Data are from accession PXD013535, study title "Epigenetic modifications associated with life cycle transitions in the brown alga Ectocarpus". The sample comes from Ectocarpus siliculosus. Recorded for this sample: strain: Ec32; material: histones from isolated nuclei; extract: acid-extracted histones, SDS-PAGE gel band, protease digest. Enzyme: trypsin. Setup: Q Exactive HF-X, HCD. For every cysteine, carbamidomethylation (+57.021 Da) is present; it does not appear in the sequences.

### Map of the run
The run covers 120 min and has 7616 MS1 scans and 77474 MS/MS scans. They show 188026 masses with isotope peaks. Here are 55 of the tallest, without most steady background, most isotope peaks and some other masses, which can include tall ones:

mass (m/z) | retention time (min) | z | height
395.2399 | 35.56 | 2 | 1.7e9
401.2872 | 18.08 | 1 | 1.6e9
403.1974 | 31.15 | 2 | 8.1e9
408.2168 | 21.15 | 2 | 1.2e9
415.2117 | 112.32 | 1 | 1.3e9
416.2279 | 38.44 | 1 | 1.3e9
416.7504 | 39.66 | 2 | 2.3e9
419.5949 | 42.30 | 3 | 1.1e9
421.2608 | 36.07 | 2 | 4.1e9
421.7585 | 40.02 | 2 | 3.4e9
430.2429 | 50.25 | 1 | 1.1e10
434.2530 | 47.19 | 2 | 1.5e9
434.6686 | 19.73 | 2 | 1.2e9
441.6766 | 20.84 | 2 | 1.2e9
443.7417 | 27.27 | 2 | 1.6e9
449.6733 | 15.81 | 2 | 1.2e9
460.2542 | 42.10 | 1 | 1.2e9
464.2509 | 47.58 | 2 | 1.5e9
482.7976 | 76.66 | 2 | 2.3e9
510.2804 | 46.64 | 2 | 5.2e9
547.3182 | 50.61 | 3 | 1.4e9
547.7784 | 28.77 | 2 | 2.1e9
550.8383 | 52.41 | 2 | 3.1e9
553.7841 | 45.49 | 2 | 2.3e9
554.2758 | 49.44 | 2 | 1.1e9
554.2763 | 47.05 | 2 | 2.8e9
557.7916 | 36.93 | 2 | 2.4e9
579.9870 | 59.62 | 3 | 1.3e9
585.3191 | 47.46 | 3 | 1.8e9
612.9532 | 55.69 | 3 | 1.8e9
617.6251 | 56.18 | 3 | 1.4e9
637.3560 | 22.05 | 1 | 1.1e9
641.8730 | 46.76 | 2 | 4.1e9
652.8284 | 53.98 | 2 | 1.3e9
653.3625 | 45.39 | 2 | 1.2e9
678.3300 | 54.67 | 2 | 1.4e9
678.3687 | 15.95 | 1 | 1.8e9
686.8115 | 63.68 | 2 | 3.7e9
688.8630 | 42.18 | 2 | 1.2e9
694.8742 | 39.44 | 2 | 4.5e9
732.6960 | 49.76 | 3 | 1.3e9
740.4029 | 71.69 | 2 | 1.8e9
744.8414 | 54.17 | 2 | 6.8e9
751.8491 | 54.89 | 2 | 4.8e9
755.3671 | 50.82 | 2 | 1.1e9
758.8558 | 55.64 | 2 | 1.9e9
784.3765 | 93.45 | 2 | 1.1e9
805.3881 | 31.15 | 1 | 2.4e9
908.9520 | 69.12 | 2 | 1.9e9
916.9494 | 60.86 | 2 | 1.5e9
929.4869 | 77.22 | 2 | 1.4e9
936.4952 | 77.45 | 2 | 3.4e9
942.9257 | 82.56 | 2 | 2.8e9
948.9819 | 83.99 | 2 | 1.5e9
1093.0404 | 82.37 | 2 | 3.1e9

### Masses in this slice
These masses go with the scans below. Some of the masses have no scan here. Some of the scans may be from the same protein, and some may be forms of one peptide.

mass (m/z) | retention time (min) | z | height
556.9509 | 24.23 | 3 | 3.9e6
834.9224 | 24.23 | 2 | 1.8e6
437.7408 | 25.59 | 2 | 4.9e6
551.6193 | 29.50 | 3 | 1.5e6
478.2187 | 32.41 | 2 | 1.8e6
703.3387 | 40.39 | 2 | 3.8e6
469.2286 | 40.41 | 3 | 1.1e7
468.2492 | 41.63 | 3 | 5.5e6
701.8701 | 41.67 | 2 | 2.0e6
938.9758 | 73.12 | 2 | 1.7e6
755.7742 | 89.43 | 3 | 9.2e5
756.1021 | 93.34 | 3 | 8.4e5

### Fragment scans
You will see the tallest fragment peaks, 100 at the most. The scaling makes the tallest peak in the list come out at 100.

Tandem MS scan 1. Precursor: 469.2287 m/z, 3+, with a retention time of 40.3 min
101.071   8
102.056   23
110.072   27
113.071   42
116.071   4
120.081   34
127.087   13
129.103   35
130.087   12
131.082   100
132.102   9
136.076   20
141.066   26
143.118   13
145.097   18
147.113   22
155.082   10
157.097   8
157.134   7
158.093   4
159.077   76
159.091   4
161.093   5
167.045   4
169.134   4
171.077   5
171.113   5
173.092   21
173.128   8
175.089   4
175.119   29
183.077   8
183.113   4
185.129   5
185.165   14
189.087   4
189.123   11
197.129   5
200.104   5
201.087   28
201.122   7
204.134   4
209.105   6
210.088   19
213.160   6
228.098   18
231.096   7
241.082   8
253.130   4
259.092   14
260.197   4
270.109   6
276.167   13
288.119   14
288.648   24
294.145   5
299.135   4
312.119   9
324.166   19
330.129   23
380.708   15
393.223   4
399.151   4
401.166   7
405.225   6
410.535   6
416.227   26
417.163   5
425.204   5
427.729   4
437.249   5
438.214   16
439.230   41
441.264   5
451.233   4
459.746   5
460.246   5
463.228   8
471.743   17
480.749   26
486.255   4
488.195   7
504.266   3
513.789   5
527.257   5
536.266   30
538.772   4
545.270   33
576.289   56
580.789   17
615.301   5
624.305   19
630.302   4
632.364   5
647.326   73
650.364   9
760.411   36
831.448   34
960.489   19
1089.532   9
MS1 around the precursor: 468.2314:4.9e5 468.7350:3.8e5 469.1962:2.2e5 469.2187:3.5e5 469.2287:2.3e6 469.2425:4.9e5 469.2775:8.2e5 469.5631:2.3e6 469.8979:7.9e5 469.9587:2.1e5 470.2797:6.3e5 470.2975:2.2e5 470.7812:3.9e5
Leading candidate: GTSAEEALAHYTR [confident]
Assigned peaks: 175.119 = y1, 276.167 = y2, 439.230 = y3, 576.289 = y4, 288.648 = y4^2, 647.326 = y5, 324.166 = y5^2, 760.411 = y6, 380.708 = y6^2, 831.448 = y7, 416.227 = y7^2, 960.489 = y8, 480.749 = y8^2, 1089.532 = y9, 545.270 = y9^2, 580.789 = y10^2, 624.305 = y11^2, 159.077 = b2, 158.093 = y1-NH3, 630.302 = y5-NH3, 471.743 = y8-H2O^2, 536.266 = y9-H2O^2, 615.301 = y11-H2O^2, 141.066 = b2-H2O, 228.098 = b3-H2O, 299.135 = b4-H2O, 131.082 = a2, 463.228 = prec-H2O^3, 157.134 = int AL-CO, 161.093 = int TS-CO, 171.077 = int TS-H2O, 173.092 = int AE-CO, 183.077 = int AE-H2O, 185.129 = int AL, 189.087 = int TS, 201.087 = int AE, 209.105 = int AH, 231.096 = int EE-CO, 241.082 = int EE-H2O, 259.092 = int EE, 270.109 = int SAE-H2O, 288.119 = int SAE, 312.119 = int AEE-H2O, 330.129 = int AEE, 393.223 = int ALAH, 401.166 = int AEEA, 417.163 = int SAEE, 102.056 = imm. E, 110.072 = imm. H, 136.076 = imm. Y

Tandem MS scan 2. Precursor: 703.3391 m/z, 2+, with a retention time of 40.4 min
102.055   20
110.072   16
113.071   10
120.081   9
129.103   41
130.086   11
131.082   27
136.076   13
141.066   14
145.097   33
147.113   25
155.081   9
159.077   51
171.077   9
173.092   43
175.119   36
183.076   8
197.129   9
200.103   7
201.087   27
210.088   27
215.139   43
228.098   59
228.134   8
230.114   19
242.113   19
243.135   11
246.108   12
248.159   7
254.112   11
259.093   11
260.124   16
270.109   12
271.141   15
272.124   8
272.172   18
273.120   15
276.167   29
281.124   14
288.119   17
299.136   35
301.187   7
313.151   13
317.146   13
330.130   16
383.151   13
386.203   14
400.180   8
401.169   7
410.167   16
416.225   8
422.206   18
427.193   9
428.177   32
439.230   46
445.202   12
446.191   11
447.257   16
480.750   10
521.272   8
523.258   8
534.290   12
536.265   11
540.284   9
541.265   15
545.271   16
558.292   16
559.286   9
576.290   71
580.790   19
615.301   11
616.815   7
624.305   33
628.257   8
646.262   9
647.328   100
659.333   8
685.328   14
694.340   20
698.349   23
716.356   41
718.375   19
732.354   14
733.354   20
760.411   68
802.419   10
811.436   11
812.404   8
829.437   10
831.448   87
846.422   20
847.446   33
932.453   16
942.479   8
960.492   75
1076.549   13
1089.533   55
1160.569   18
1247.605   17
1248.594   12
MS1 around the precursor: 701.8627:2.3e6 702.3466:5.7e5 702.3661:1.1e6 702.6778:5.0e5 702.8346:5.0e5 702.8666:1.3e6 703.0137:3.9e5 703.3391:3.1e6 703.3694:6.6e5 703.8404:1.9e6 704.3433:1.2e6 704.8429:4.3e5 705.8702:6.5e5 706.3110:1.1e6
Same neutral mass as scan 1, in a different charge state and at about the same time. The peaks in common include scan 1's y7, y7^2, y8, y8^2, y9, y9^2, y10^2 and y11^2.
Leading candidate: GTSAEEALAHYTR [confident]
Assigned peaks: 175.119 = y1, 276.167 = y2, 439.230 = y3, 576.290 = y4, 647.328 = y5, 760.411 = y6, 831.448 = y7, 416.225 = y7^2, 960.492 = y8, 480.750 = y8^2, 1089.533 = y9, 545.271 = y9^2, 1160.569 = y10, 580.790 = y10^2, 1247.605 = y11, 624.305 = y11^2, 159.077 = b2, 246.108 = b3, 317.146 = b4, 446.191 = b5, 422.206 = y3-NH3, 942.479 = y8-H2O, 536.265 = y9-H2O^2, 615.301 = y11-H2O^2, 141.066 = b2-H2O, 228.098 = b3-H2O, 299.136 = b4-H2O, 428.177 = b5-H2O, 628.257 = b7-H2O, 131.082 = a2, 694.340 = prec-H2O^2, 173.092 = int AE-CO, 183.076 = int AE-H2O, 201.087 = int AE, 242.113 = int TSA-H2O, 259.093 = int EE, 260.124 = int TSA, 270.109 = int SAE-H2O, 288.119 = int SAE, 330.130 = int AEE, 401.169 = int AEEA, 102.055 = imm. E, 110.072 = imm. H, 136.076 = imm. Y

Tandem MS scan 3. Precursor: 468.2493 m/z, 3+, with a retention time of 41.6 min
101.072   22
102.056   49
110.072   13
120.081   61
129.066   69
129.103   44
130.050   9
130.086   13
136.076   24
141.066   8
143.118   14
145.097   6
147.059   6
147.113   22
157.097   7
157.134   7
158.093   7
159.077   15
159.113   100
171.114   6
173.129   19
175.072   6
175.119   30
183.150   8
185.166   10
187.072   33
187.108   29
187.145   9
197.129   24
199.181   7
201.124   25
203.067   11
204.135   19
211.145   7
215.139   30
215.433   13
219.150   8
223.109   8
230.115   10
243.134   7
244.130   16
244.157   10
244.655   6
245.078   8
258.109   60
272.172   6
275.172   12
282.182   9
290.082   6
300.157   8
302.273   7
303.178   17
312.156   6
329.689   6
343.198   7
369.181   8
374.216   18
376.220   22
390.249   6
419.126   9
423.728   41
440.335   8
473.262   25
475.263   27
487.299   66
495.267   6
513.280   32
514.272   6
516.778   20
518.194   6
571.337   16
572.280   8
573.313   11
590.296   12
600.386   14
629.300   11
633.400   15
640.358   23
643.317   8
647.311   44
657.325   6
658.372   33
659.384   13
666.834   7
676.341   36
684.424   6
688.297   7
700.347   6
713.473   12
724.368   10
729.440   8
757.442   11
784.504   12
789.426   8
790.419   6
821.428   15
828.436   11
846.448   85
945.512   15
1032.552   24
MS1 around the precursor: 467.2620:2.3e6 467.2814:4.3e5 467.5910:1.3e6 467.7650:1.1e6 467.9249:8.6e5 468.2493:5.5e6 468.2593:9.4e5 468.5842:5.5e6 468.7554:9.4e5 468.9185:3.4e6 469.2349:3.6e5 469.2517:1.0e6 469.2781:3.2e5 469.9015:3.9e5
Leading candidate: AGEISVGLYHTAGK [confident]
Assigned peaks: 147.113 = y1, 204.135 = y2, 275.172 = y3, 376.220 = y4, 513.280 = y5, 676.341 = y6, 789.426 = y7, 846.448 = y8, 423.728 = y8^2, 945.512 = y9, 473.262 = y9^2, 1032.552 = y10, 516.778 = y10^2, 129.066 = b2, 258.109 = b3, 129.103 = y1-H2O, 130.086 = y1-NH3, 187.108 = y2-NH3, 495.267 = y5-H2O, 828.436 = y8-H2O, 101.072 = a2, 230.115 = a3, 244.130 = int SVG, 300.157 = int GEI, 102.056 = imm. E, 110.072 = imm. H, 136.076 = imm. Y
Probably co-isolated: GRPIFSVGDTAAGR, 3+, precursor 468.58. Ions: 175.119 = y1, 303.178 = y3, 374.216 = y4, 475.263 = y5, 571.337 = b5, 647.311 = y7, 658.372 = b6, 757.442 = b7

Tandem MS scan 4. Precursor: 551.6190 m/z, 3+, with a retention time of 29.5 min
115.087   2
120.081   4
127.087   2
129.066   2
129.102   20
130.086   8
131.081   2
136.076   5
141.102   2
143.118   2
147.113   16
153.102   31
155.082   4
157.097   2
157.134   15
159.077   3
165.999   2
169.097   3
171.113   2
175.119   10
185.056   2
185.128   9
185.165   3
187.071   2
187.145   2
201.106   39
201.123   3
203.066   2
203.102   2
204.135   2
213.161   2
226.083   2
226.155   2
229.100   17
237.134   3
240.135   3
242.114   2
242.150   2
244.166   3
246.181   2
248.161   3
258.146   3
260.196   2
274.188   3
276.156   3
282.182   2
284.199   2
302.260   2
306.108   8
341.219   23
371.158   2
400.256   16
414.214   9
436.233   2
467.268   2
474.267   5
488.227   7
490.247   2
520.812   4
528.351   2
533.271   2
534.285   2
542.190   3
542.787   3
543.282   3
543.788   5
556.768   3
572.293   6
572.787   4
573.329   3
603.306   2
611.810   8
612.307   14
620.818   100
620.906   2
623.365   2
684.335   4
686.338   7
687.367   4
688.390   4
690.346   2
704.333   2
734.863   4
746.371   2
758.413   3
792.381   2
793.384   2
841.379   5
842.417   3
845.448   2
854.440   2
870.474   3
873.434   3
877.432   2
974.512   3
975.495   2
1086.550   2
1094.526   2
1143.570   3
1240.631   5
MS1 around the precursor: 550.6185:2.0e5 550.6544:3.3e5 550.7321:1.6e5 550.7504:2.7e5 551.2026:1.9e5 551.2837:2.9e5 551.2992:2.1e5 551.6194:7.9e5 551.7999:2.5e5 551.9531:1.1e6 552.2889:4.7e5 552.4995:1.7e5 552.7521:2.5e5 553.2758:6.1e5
Leading candidate: LAPMPGSENNNKPGVK [confident]
Assigned peaks: 147.113 = y1, 246.181 = y2, 400.256 = y4, 528.351 = y5, 870.474 = y8, 1086.550 = y10, 1143.570 = y11, 572.293 = y11^2, 1240.631 = y12, 620.818 = y12^2, 686.338 = y13^2, 734.863 = y14^2, 490.247 = y14^3, 185.128 = b2, 282.182 = b3, 704.333 = b14^2, 129.102 = y1-H2O, 130.086 = y1-NH3, 611.810 = y12-H2O^2, 612.307 = y12-NH3^2, 157.134 = a2, 127.087 = int PG-CO, 141.102 = int AP-CO, 155.082 = int PG, 157.097 = int GV, 169.097 = int AP, 201.106 = int PM-CO, 226.155 = int KP, 229.100 = int PM, 242.114 = int PGS, 371.158 = int PGSE

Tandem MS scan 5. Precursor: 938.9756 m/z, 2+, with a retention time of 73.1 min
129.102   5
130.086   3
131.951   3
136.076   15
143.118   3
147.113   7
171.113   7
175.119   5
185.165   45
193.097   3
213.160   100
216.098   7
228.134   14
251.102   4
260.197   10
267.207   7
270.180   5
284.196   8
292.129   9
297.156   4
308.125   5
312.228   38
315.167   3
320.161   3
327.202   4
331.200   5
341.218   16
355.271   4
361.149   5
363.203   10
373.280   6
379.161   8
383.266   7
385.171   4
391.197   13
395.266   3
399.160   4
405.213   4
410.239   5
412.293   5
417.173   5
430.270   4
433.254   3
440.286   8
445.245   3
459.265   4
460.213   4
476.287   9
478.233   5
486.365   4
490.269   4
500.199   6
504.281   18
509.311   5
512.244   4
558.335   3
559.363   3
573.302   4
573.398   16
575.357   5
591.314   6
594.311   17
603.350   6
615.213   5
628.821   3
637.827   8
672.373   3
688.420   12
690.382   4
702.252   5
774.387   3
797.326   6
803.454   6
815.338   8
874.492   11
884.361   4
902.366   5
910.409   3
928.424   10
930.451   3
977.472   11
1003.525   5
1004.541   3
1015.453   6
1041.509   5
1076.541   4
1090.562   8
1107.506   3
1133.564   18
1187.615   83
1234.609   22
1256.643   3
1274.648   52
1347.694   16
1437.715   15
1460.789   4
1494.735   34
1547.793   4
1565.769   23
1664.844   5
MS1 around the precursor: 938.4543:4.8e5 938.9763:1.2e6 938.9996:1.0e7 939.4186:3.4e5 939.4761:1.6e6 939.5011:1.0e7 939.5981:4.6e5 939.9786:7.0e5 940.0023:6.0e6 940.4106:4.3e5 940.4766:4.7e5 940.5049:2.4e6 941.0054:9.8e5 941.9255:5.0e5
Leading candidate: TNNSLLTGVCEESALLR [fairly confident]
Assigned peaks: 175.119 = y1, 977.472 = y8, 1076.541 = y9, 1133.564 = y10, 1234.609 = y11, 1347.694 = y12, 1460.789 = y13, 216.098 = b2, 417.173 = b4, 399.160 = b4-H2O, 512.244 = b5-H2O
Probably co-isolated: VLVAGYSPSEADDSLIIK, 2+, precursor 939.00. Ions: 147.113 = y1, 213.160 = b2, 260.197 = y2, 312.228 = b3, 373.280 = y3, 383.266 = b4, 440.286 = b5, 486.365 = y4, 573.398 = y5, 603.350 = b6, 688.420 = y6, 690.382 = b7, 803.454 = y7, 874.492 = y8, 1003.525 = y9, 1090.562 = y10, 1187.615 = y11, 1274.648 = y12, 1437.715 = y13, 1494.735 = y14, 1565.769 = y15, 1664.844 = y16

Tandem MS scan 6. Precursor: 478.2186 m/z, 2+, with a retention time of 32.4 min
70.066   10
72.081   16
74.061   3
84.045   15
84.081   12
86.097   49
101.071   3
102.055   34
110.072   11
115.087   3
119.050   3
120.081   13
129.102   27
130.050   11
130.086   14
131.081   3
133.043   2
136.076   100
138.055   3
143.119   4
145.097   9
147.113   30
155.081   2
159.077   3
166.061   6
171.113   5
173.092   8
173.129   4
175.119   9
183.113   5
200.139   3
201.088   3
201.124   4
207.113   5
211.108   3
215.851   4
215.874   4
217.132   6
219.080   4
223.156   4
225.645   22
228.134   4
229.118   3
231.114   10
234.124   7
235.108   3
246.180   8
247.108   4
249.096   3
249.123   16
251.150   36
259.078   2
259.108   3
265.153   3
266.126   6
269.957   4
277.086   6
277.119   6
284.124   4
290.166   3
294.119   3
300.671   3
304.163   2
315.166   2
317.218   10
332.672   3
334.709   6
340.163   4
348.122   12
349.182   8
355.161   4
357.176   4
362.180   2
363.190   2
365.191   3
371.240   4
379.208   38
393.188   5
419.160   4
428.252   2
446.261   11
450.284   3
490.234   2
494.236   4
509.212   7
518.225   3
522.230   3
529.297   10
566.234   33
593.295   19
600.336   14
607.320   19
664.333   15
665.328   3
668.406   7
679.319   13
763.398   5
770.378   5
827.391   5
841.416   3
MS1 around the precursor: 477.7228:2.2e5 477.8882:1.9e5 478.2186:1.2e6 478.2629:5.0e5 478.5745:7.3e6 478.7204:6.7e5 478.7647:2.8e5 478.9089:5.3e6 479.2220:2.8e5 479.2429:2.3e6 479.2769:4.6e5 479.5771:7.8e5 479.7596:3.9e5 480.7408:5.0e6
Leading candidate: EFLGCSSR [leaning]
Assigned peaks: 175.119 = y1, 349.182 = y3, 509.212 = y4, 566.234 = y5, 679.319 = y6, 340.163 = y6^2, 277.119 = b2, 259.108 = b2-H2O, 102.055 = a1, 249.123 = a2, 84.045 = imm. E-H2O, 86.097 = imm. L/I, 120.081 = imm. F, 133.043 = imm. C(cam)
Probably co-isolated: LHQVEYAM[Oxidation]EAVK, 3+, precursor 478.57. Ions: 147.113 = y1, 246.180 = y2, 251.150 = b2, 317.218 = y3, 379.208 = b3, 446.261 = y4, 593.295 = y5, 607.320 = b5, 664.333 = y6, 770.378 = b6, 827.391 = y7, 841.416 = b7

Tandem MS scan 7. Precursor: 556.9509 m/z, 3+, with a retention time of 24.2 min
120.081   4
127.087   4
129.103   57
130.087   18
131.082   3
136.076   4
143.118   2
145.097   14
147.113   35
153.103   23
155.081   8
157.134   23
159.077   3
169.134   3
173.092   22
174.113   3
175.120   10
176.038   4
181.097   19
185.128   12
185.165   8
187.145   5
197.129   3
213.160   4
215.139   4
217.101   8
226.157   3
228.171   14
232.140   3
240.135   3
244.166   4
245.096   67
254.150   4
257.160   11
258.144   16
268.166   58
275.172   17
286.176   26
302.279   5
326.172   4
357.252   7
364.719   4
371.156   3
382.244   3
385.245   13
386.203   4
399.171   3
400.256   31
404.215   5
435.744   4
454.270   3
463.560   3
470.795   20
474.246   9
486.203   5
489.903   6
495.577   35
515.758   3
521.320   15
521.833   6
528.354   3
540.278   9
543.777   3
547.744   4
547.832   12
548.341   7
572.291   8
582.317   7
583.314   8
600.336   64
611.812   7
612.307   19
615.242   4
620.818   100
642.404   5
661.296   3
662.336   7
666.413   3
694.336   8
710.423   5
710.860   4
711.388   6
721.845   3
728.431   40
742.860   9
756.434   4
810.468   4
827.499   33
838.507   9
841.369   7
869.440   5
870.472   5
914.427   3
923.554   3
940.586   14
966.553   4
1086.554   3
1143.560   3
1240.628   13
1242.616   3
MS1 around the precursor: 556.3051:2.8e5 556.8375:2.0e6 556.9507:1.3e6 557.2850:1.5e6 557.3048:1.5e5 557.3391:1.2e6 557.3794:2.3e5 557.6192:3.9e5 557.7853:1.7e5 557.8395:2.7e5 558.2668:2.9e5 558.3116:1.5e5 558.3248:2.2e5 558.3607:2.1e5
Against scan 4, the neutral mass is about 16.00 Da heavier. The peaks in common include scan 4's y1, y4, y5, y8, y10, y11^2, y12 and y12^2. Moved by the same mass, divided by the ion's charge: scan 4's y13^2 to 694.336, y14^2 to 742.860, y14^3 to 495.577.
Leading candidate: LAPM[Oxidation]PGSENNNKPGVK [confident]
Assigned peaks: 147.113 = y1, 400.256 = y4, 528.354 = y5, 756.434 = y7, 870.472 = y8, 435.744 = y8^2, 1086.554 = y10, 543.777 = y10^2, 572.291 = y11^2, 1240.628 = y12, 620.818 = y12^2, 694.336 = y13^2, 742.860 = y14^2, 495.577 = y14^3, 185.128 = b2, 129.103 = y1-H2O, 130.087 = y1-NH3, 228.171 = y2-H2O, 286.176 = y3-NH3, 382.244 = y4-H2O, 611.812 = y12-H2O^2, 612.307 = y12-NH3^2, 662.336 = y13-CH4SO^2, 710.860 = y14-CH4SO^2, 157.134 = a2, 254.150 = int PGV, 371.156 = int PGSE, 399.171 = int PM[Oxidation]PG, 486.203 = int PM[Oxidation]PGS, 615.242 = int PM[Oxidation]PGSE

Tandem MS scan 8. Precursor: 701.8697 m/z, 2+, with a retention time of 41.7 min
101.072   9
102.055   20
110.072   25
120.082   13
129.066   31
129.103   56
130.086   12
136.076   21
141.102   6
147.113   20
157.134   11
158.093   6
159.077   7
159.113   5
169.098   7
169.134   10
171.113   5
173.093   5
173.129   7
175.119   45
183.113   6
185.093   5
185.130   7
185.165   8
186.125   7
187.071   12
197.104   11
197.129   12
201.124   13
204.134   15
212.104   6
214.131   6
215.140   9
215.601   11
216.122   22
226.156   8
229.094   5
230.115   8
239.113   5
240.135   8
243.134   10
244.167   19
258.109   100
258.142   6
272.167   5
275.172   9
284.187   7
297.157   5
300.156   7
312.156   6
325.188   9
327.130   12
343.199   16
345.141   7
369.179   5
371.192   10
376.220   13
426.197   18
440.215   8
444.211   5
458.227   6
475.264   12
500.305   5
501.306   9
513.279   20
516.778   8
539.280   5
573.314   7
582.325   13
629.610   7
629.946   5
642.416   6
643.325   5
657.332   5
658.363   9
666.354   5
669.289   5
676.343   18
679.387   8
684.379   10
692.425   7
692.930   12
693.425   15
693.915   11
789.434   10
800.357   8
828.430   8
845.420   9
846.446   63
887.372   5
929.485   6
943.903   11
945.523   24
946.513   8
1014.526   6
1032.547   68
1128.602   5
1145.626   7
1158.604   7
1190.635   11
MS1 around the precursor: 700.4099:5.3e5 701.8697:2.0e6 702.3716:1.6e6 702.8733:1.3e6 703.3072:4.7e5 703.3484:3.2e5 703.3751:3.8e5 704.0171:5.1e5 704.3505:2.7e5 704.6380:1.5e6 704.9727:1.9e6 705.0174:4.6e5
Same neutral mass as scan 3, in a different charge state and at about the same time. Recurring here: that scan's y4, y5, y6, y7, y8, y9, y10 and y10^2.
Leading candidate: AGEISVGLYHTAGK [confident]
Assigned peaks: 147.113 = y1, 204.134 = y2, 275.172 = y3, 376.220 = y4, 513.279 = y5, 676.343 = y6, 789.434 = y7, 846.446 = y8, 945.523 = y9, 1032.547 = y10, 516.778 = y10^2, 1145.626 = y11, 573.314 = y11^2, 666.354 = y13^2, 129.066 = b2, 258.109 = b3, 371.192 = b4, 458.227 = b5, 129.103 = y1-H2O, 130.086 = y1-NH3, 186.125 = y2-H2O, 258.142 = y3-NH3, 828.430 = y8-H2O, 1014.526 = y10-H2O, 1128.602 = y11-NH3, 440.215 = b5-H2O, 539.280 = b6-H2O, 101.072 = a2, 230.115 = a3, 343.199 = a4, 159.077 = int GE-CO, 171.113 = int GL, 173.093 = int TA, 173.129 = int IS-CO, 183.113 = int IS-H2O, 187.071 = int GE, 201.124 = int IS, 215.140 = int EI-CO, 239.113 = int HT, 243.134 = int EI, 300.156 = int GEI, 102.055 = imm. E, 110.072 = imm. H, 136.076 = imm. Y

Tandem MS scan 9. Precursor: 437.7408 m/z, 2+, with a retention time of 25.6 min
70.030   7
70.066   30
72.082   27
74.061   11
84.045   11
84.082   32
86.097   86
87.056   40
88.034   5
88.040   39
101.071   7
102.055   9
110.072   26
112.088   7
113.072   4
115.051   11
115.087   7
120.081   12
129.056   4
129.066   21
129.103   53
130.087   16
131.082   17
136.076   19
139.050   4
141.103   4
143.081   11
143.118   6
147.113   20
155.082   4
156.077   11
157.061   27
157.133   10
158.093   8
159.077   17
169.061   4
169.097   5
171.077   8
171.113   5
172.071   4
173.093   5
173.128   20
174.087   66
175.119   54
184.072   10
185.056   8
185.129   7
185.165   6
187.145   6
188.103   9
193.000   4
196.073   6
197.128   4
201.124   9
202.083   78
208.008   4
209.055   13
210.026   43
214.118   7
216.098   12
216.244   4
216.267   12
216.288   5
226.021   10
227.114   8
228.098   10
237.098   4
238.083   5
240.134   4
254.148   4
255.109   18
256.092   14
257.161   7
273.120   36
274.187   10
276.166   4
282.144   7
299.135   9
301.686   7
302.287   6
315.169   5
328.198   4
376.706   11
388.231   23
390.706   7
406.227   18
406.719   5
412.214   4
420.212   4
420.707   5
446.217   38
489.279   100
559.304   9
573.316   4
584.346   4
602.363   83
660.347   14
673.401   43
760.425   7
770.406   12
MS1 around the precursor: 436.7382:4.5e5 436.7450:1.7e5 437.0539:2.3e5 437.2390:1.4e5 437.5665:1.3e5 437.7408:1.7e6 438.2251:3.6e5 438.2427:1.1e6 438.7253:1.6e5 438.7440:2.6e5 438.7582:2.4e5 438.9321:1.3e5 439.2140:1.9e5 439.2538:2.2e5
Leading candidate: NSALTNVR [confident]
Assigned peaks: 175.119 = y1, 274.187 = y2, 388.231 = y3, 489.279 = y4, 602.363 = y5, 301.686 = y5^2, 673.401 = y6, 202.083 = b2, 273.120 = b3, 158.093 = y1-NH3, 257.161 = y2-NH3, 584.346 = y5-H2O, 328.198 = y6-H2O^2, 184.072 = b2-H2O, 185.056 = b2-NH3, 255.109 = b3-H2O, 256.092 = b3-NH3, 87.056 = a1, 174.087 = a2, 131.082 = int SA-CO, 157.133 = int AL-CO, 159.077 = int SA, 185.129 = int AL, 188.103 = int TN-CO, 214.118 = int NV, 216.098 = int TN, 315.169 = int TNV, 72.082 = imm. V, 74.061 = imm. T, 86.097 = imm. L/I, 112.088 = imm. R-NH3

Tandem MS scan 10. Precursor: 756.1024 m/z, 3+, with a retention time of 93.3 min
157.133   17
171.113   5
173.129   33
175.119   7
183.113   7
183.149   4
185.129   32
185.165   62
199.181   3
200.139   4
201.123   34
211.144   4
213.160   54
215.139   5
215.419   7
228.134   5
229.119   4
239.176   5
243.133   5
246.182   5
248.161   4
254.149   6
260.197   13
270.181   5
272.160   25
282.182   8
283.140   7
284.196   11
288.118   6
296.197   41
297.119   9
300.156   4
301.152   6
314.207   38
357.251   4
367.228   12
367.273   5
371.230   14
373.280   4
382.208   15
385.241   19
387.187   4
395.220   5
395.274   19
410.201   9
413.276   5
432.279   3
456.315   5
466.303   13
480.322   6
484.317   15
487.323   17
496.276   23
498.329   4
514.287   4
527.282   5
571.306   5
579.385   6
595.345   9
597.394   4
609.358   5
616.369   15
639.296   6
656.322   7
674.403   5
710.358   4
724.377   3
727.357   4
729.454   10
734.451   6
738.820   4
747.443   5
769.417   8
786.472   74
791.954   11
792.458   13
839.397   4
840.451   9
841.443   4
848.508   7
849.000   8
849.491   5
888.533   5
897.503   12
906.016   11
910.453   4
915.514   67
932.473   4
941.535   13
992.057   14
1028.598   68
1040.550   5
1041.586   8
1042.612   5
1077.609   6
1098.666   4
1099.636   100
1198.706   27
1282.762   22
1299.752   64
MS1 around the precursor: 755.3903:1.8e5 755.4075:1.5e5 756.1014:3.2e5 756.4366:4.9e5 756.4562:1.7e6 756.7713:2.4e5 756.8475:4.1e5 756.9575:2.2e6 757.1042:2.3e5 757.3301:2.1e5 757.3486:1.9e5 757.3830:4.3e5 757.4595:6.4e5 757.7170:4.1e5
Leading candidate: LAVTADIN[Deamidated]GKPSPLTILESVVK [confident]
Assigned peaks: 246.182 = y2, 173.129 = y3^2, 432.279 = y4, 674.403 = y6, 888.533 = y8, 1098.666 = y10, 1282.762 = y12, 734.451 = y14^2, 791.954 = y15^2, 848.508 = y16^2, 906.016 = y17^2, 941.535 = y18^2, 992.057 = y19^2, 1041.586 = y20^2, 185.129 = b2, 284.196 = b3, 385.241 = b4, 571.306 = b6, 272.160 = y5-H2O^2, 897.503 = y17-NH3^2, 367.228 = b4-H2O, 157.133 = a2, 357.251 = a4, 288.118 = int TAD, 300.156 = int ADI, 301.152 = int N[Deamidated]GK, 387.187 = int VTAD, 496.276 = int PSPLT, 609.358 = int PSPLTI, 792.458 = y15^2+i

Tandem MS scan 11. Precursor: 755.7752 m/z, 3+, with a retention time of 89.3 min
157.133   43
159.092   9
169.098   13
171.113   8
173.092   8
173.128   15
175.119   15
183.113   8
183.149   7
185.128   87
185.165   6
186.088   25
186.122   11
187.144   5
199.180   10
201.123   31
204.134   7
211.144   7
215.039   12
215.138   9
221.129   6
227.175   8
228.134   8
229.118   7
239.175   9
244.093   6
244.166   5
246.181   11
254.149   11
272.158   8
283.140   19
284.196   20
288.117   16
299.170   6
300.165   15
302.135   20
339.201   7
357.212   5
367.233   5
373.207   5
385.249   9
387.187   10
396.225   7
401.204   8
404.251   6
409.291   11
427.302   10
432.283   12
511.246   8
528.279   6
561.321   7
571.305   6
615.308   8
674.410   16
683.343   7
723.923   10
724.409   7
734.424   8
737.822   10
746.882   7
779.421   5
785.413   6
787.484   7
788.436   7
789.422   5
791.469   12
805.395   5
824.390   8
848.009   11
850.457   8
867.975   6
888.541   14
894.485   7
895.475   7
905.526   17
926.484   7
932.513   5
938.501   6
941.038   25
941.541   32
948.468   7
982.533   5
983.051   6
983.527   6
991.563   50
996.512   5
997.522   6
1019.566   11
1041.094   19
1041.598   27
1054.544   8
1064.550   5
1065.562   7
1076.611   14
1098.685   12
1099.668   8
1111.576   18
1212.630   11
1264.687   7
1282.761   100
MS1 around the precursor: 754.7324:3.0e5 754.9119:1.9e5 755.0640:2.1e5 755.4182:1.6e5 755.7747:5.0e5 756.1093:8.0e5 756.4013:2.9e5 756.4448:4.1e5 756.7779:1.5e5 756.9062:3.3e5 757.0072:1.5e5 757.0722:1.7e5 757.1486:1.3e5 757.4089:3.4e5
Compared with scan 10, the neutral mass is about 0.98 Da lighter. Recurring here: scan 10's b6, y2, y3^2, y4, y6, y8, y10 and y12. Shifted by that mass, divided by the ion's charge: that scan's y15^2 to 791.469, y16^2 to 848.009, y17^2 to 905.526, y18^2 to 941.038, y19^2 to 991.563.
Leading candidate: LAVTADINGKPSPLTILESVVK [confident]
Assigned peaks: 246.181 = y2, 173.128 = y3^2, 432.283 = y4, 561.321 = y5, 674.410 = y6, 787.484 = y7, 888.541 = y8, 1098.685 = y10, 1282.761 = y12, 791.469 = y15^2, 848.009 = y16^2, 905.526 = y17^2, 941.038 = y18^2, 991.563 = y19^2, 1041.094 = y20^2, 1076.611 = y21^2, 185.128 = b2, 284.196 = b3, 385.249 = b4, 571.305 = b6, 1264.687 = b13, 272.158 = y5-H2O^2, 932.513 = y18-NH3^2, 983.051 = y19-NH3^2, 367.233 = b4-H2O, 157.133 = a2, 171.113 = int AV, 173.092 = int TA, 183.113 = int VT-H2O, 183.149 = int PL-CO, 186.122 = int GK, 187.144 = int LT-CO, 199.180 = int IL-CO, 201.123 = int VT, 211.144 = int PL, 215.138 = int LT, 227.175 = int IL, 228.134 = int IN, 229.118 = int DI, 288.117 = int TAD, 300.165 = int NGK, 387.187 = int VTAD, 401.204 = int TADI, 941.541 = y18^2+i, 1041.598 = y20^2+i

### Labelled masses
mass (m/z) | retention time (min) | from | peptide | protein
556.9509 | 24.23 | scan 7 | LAPM[Oxidation]PGSENNNKPGVK | Uncharacterized protein (D8LIK4)
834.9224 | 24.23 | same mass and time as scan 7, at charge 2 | LAPM[Oxidation]PGSENNNKPGVK | Uncharacterized protein (D8LIK4)
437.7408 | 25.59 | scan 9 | NSALTNVR | Uncharacterized protein (D8LIK4)
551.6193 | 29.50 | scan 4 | LAPMPGSENNNKPGVK | Uncharacterized protein (D8LIK4)
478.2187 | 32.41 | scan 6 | EFLGCSSR (uncertain) | Uncharacterized protein (D8LIK4), if the peptide is right
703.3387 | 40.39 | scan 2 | GTSAEEALAHYTR | Uncharacterized protein (D8LIK4)
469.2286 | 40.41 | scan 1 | GTSAEEALAHYTR | Uncharacterized protein (D8LIK4)
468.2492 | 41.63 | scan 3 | AGEISVGLYHTAGK | Uncharacterized protein (D8LIK4)
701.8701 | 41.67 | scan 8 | AGEISVGLYHTAGK | Uncharacterized protein (D8LIK4)
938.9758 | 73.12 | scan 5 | TNNSLLTGVCEESALLR | Uncharacterized protein (D8LIK4)
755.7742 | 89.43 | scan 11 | LAVTADINGKPSPLTILESVVK | Uncharacterized protein (D8LIK4)
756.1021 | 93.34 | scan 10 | LAVTADIN[Deamidated]GKPSPLTILESVVK | Uncharacterized protein (D8LIK4)

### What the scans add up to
- Scans 1, 2, 3, 4, 5, 7, 8, 9, 10 and 11: 6 peptides of Uncharacterized protein (Esi_0022_0160, D8LIK4). These scans cover residues 98-111, 115-152, 303-315, 357-373 and 411-418 of its 534 residues. Scan 6 may belong here too.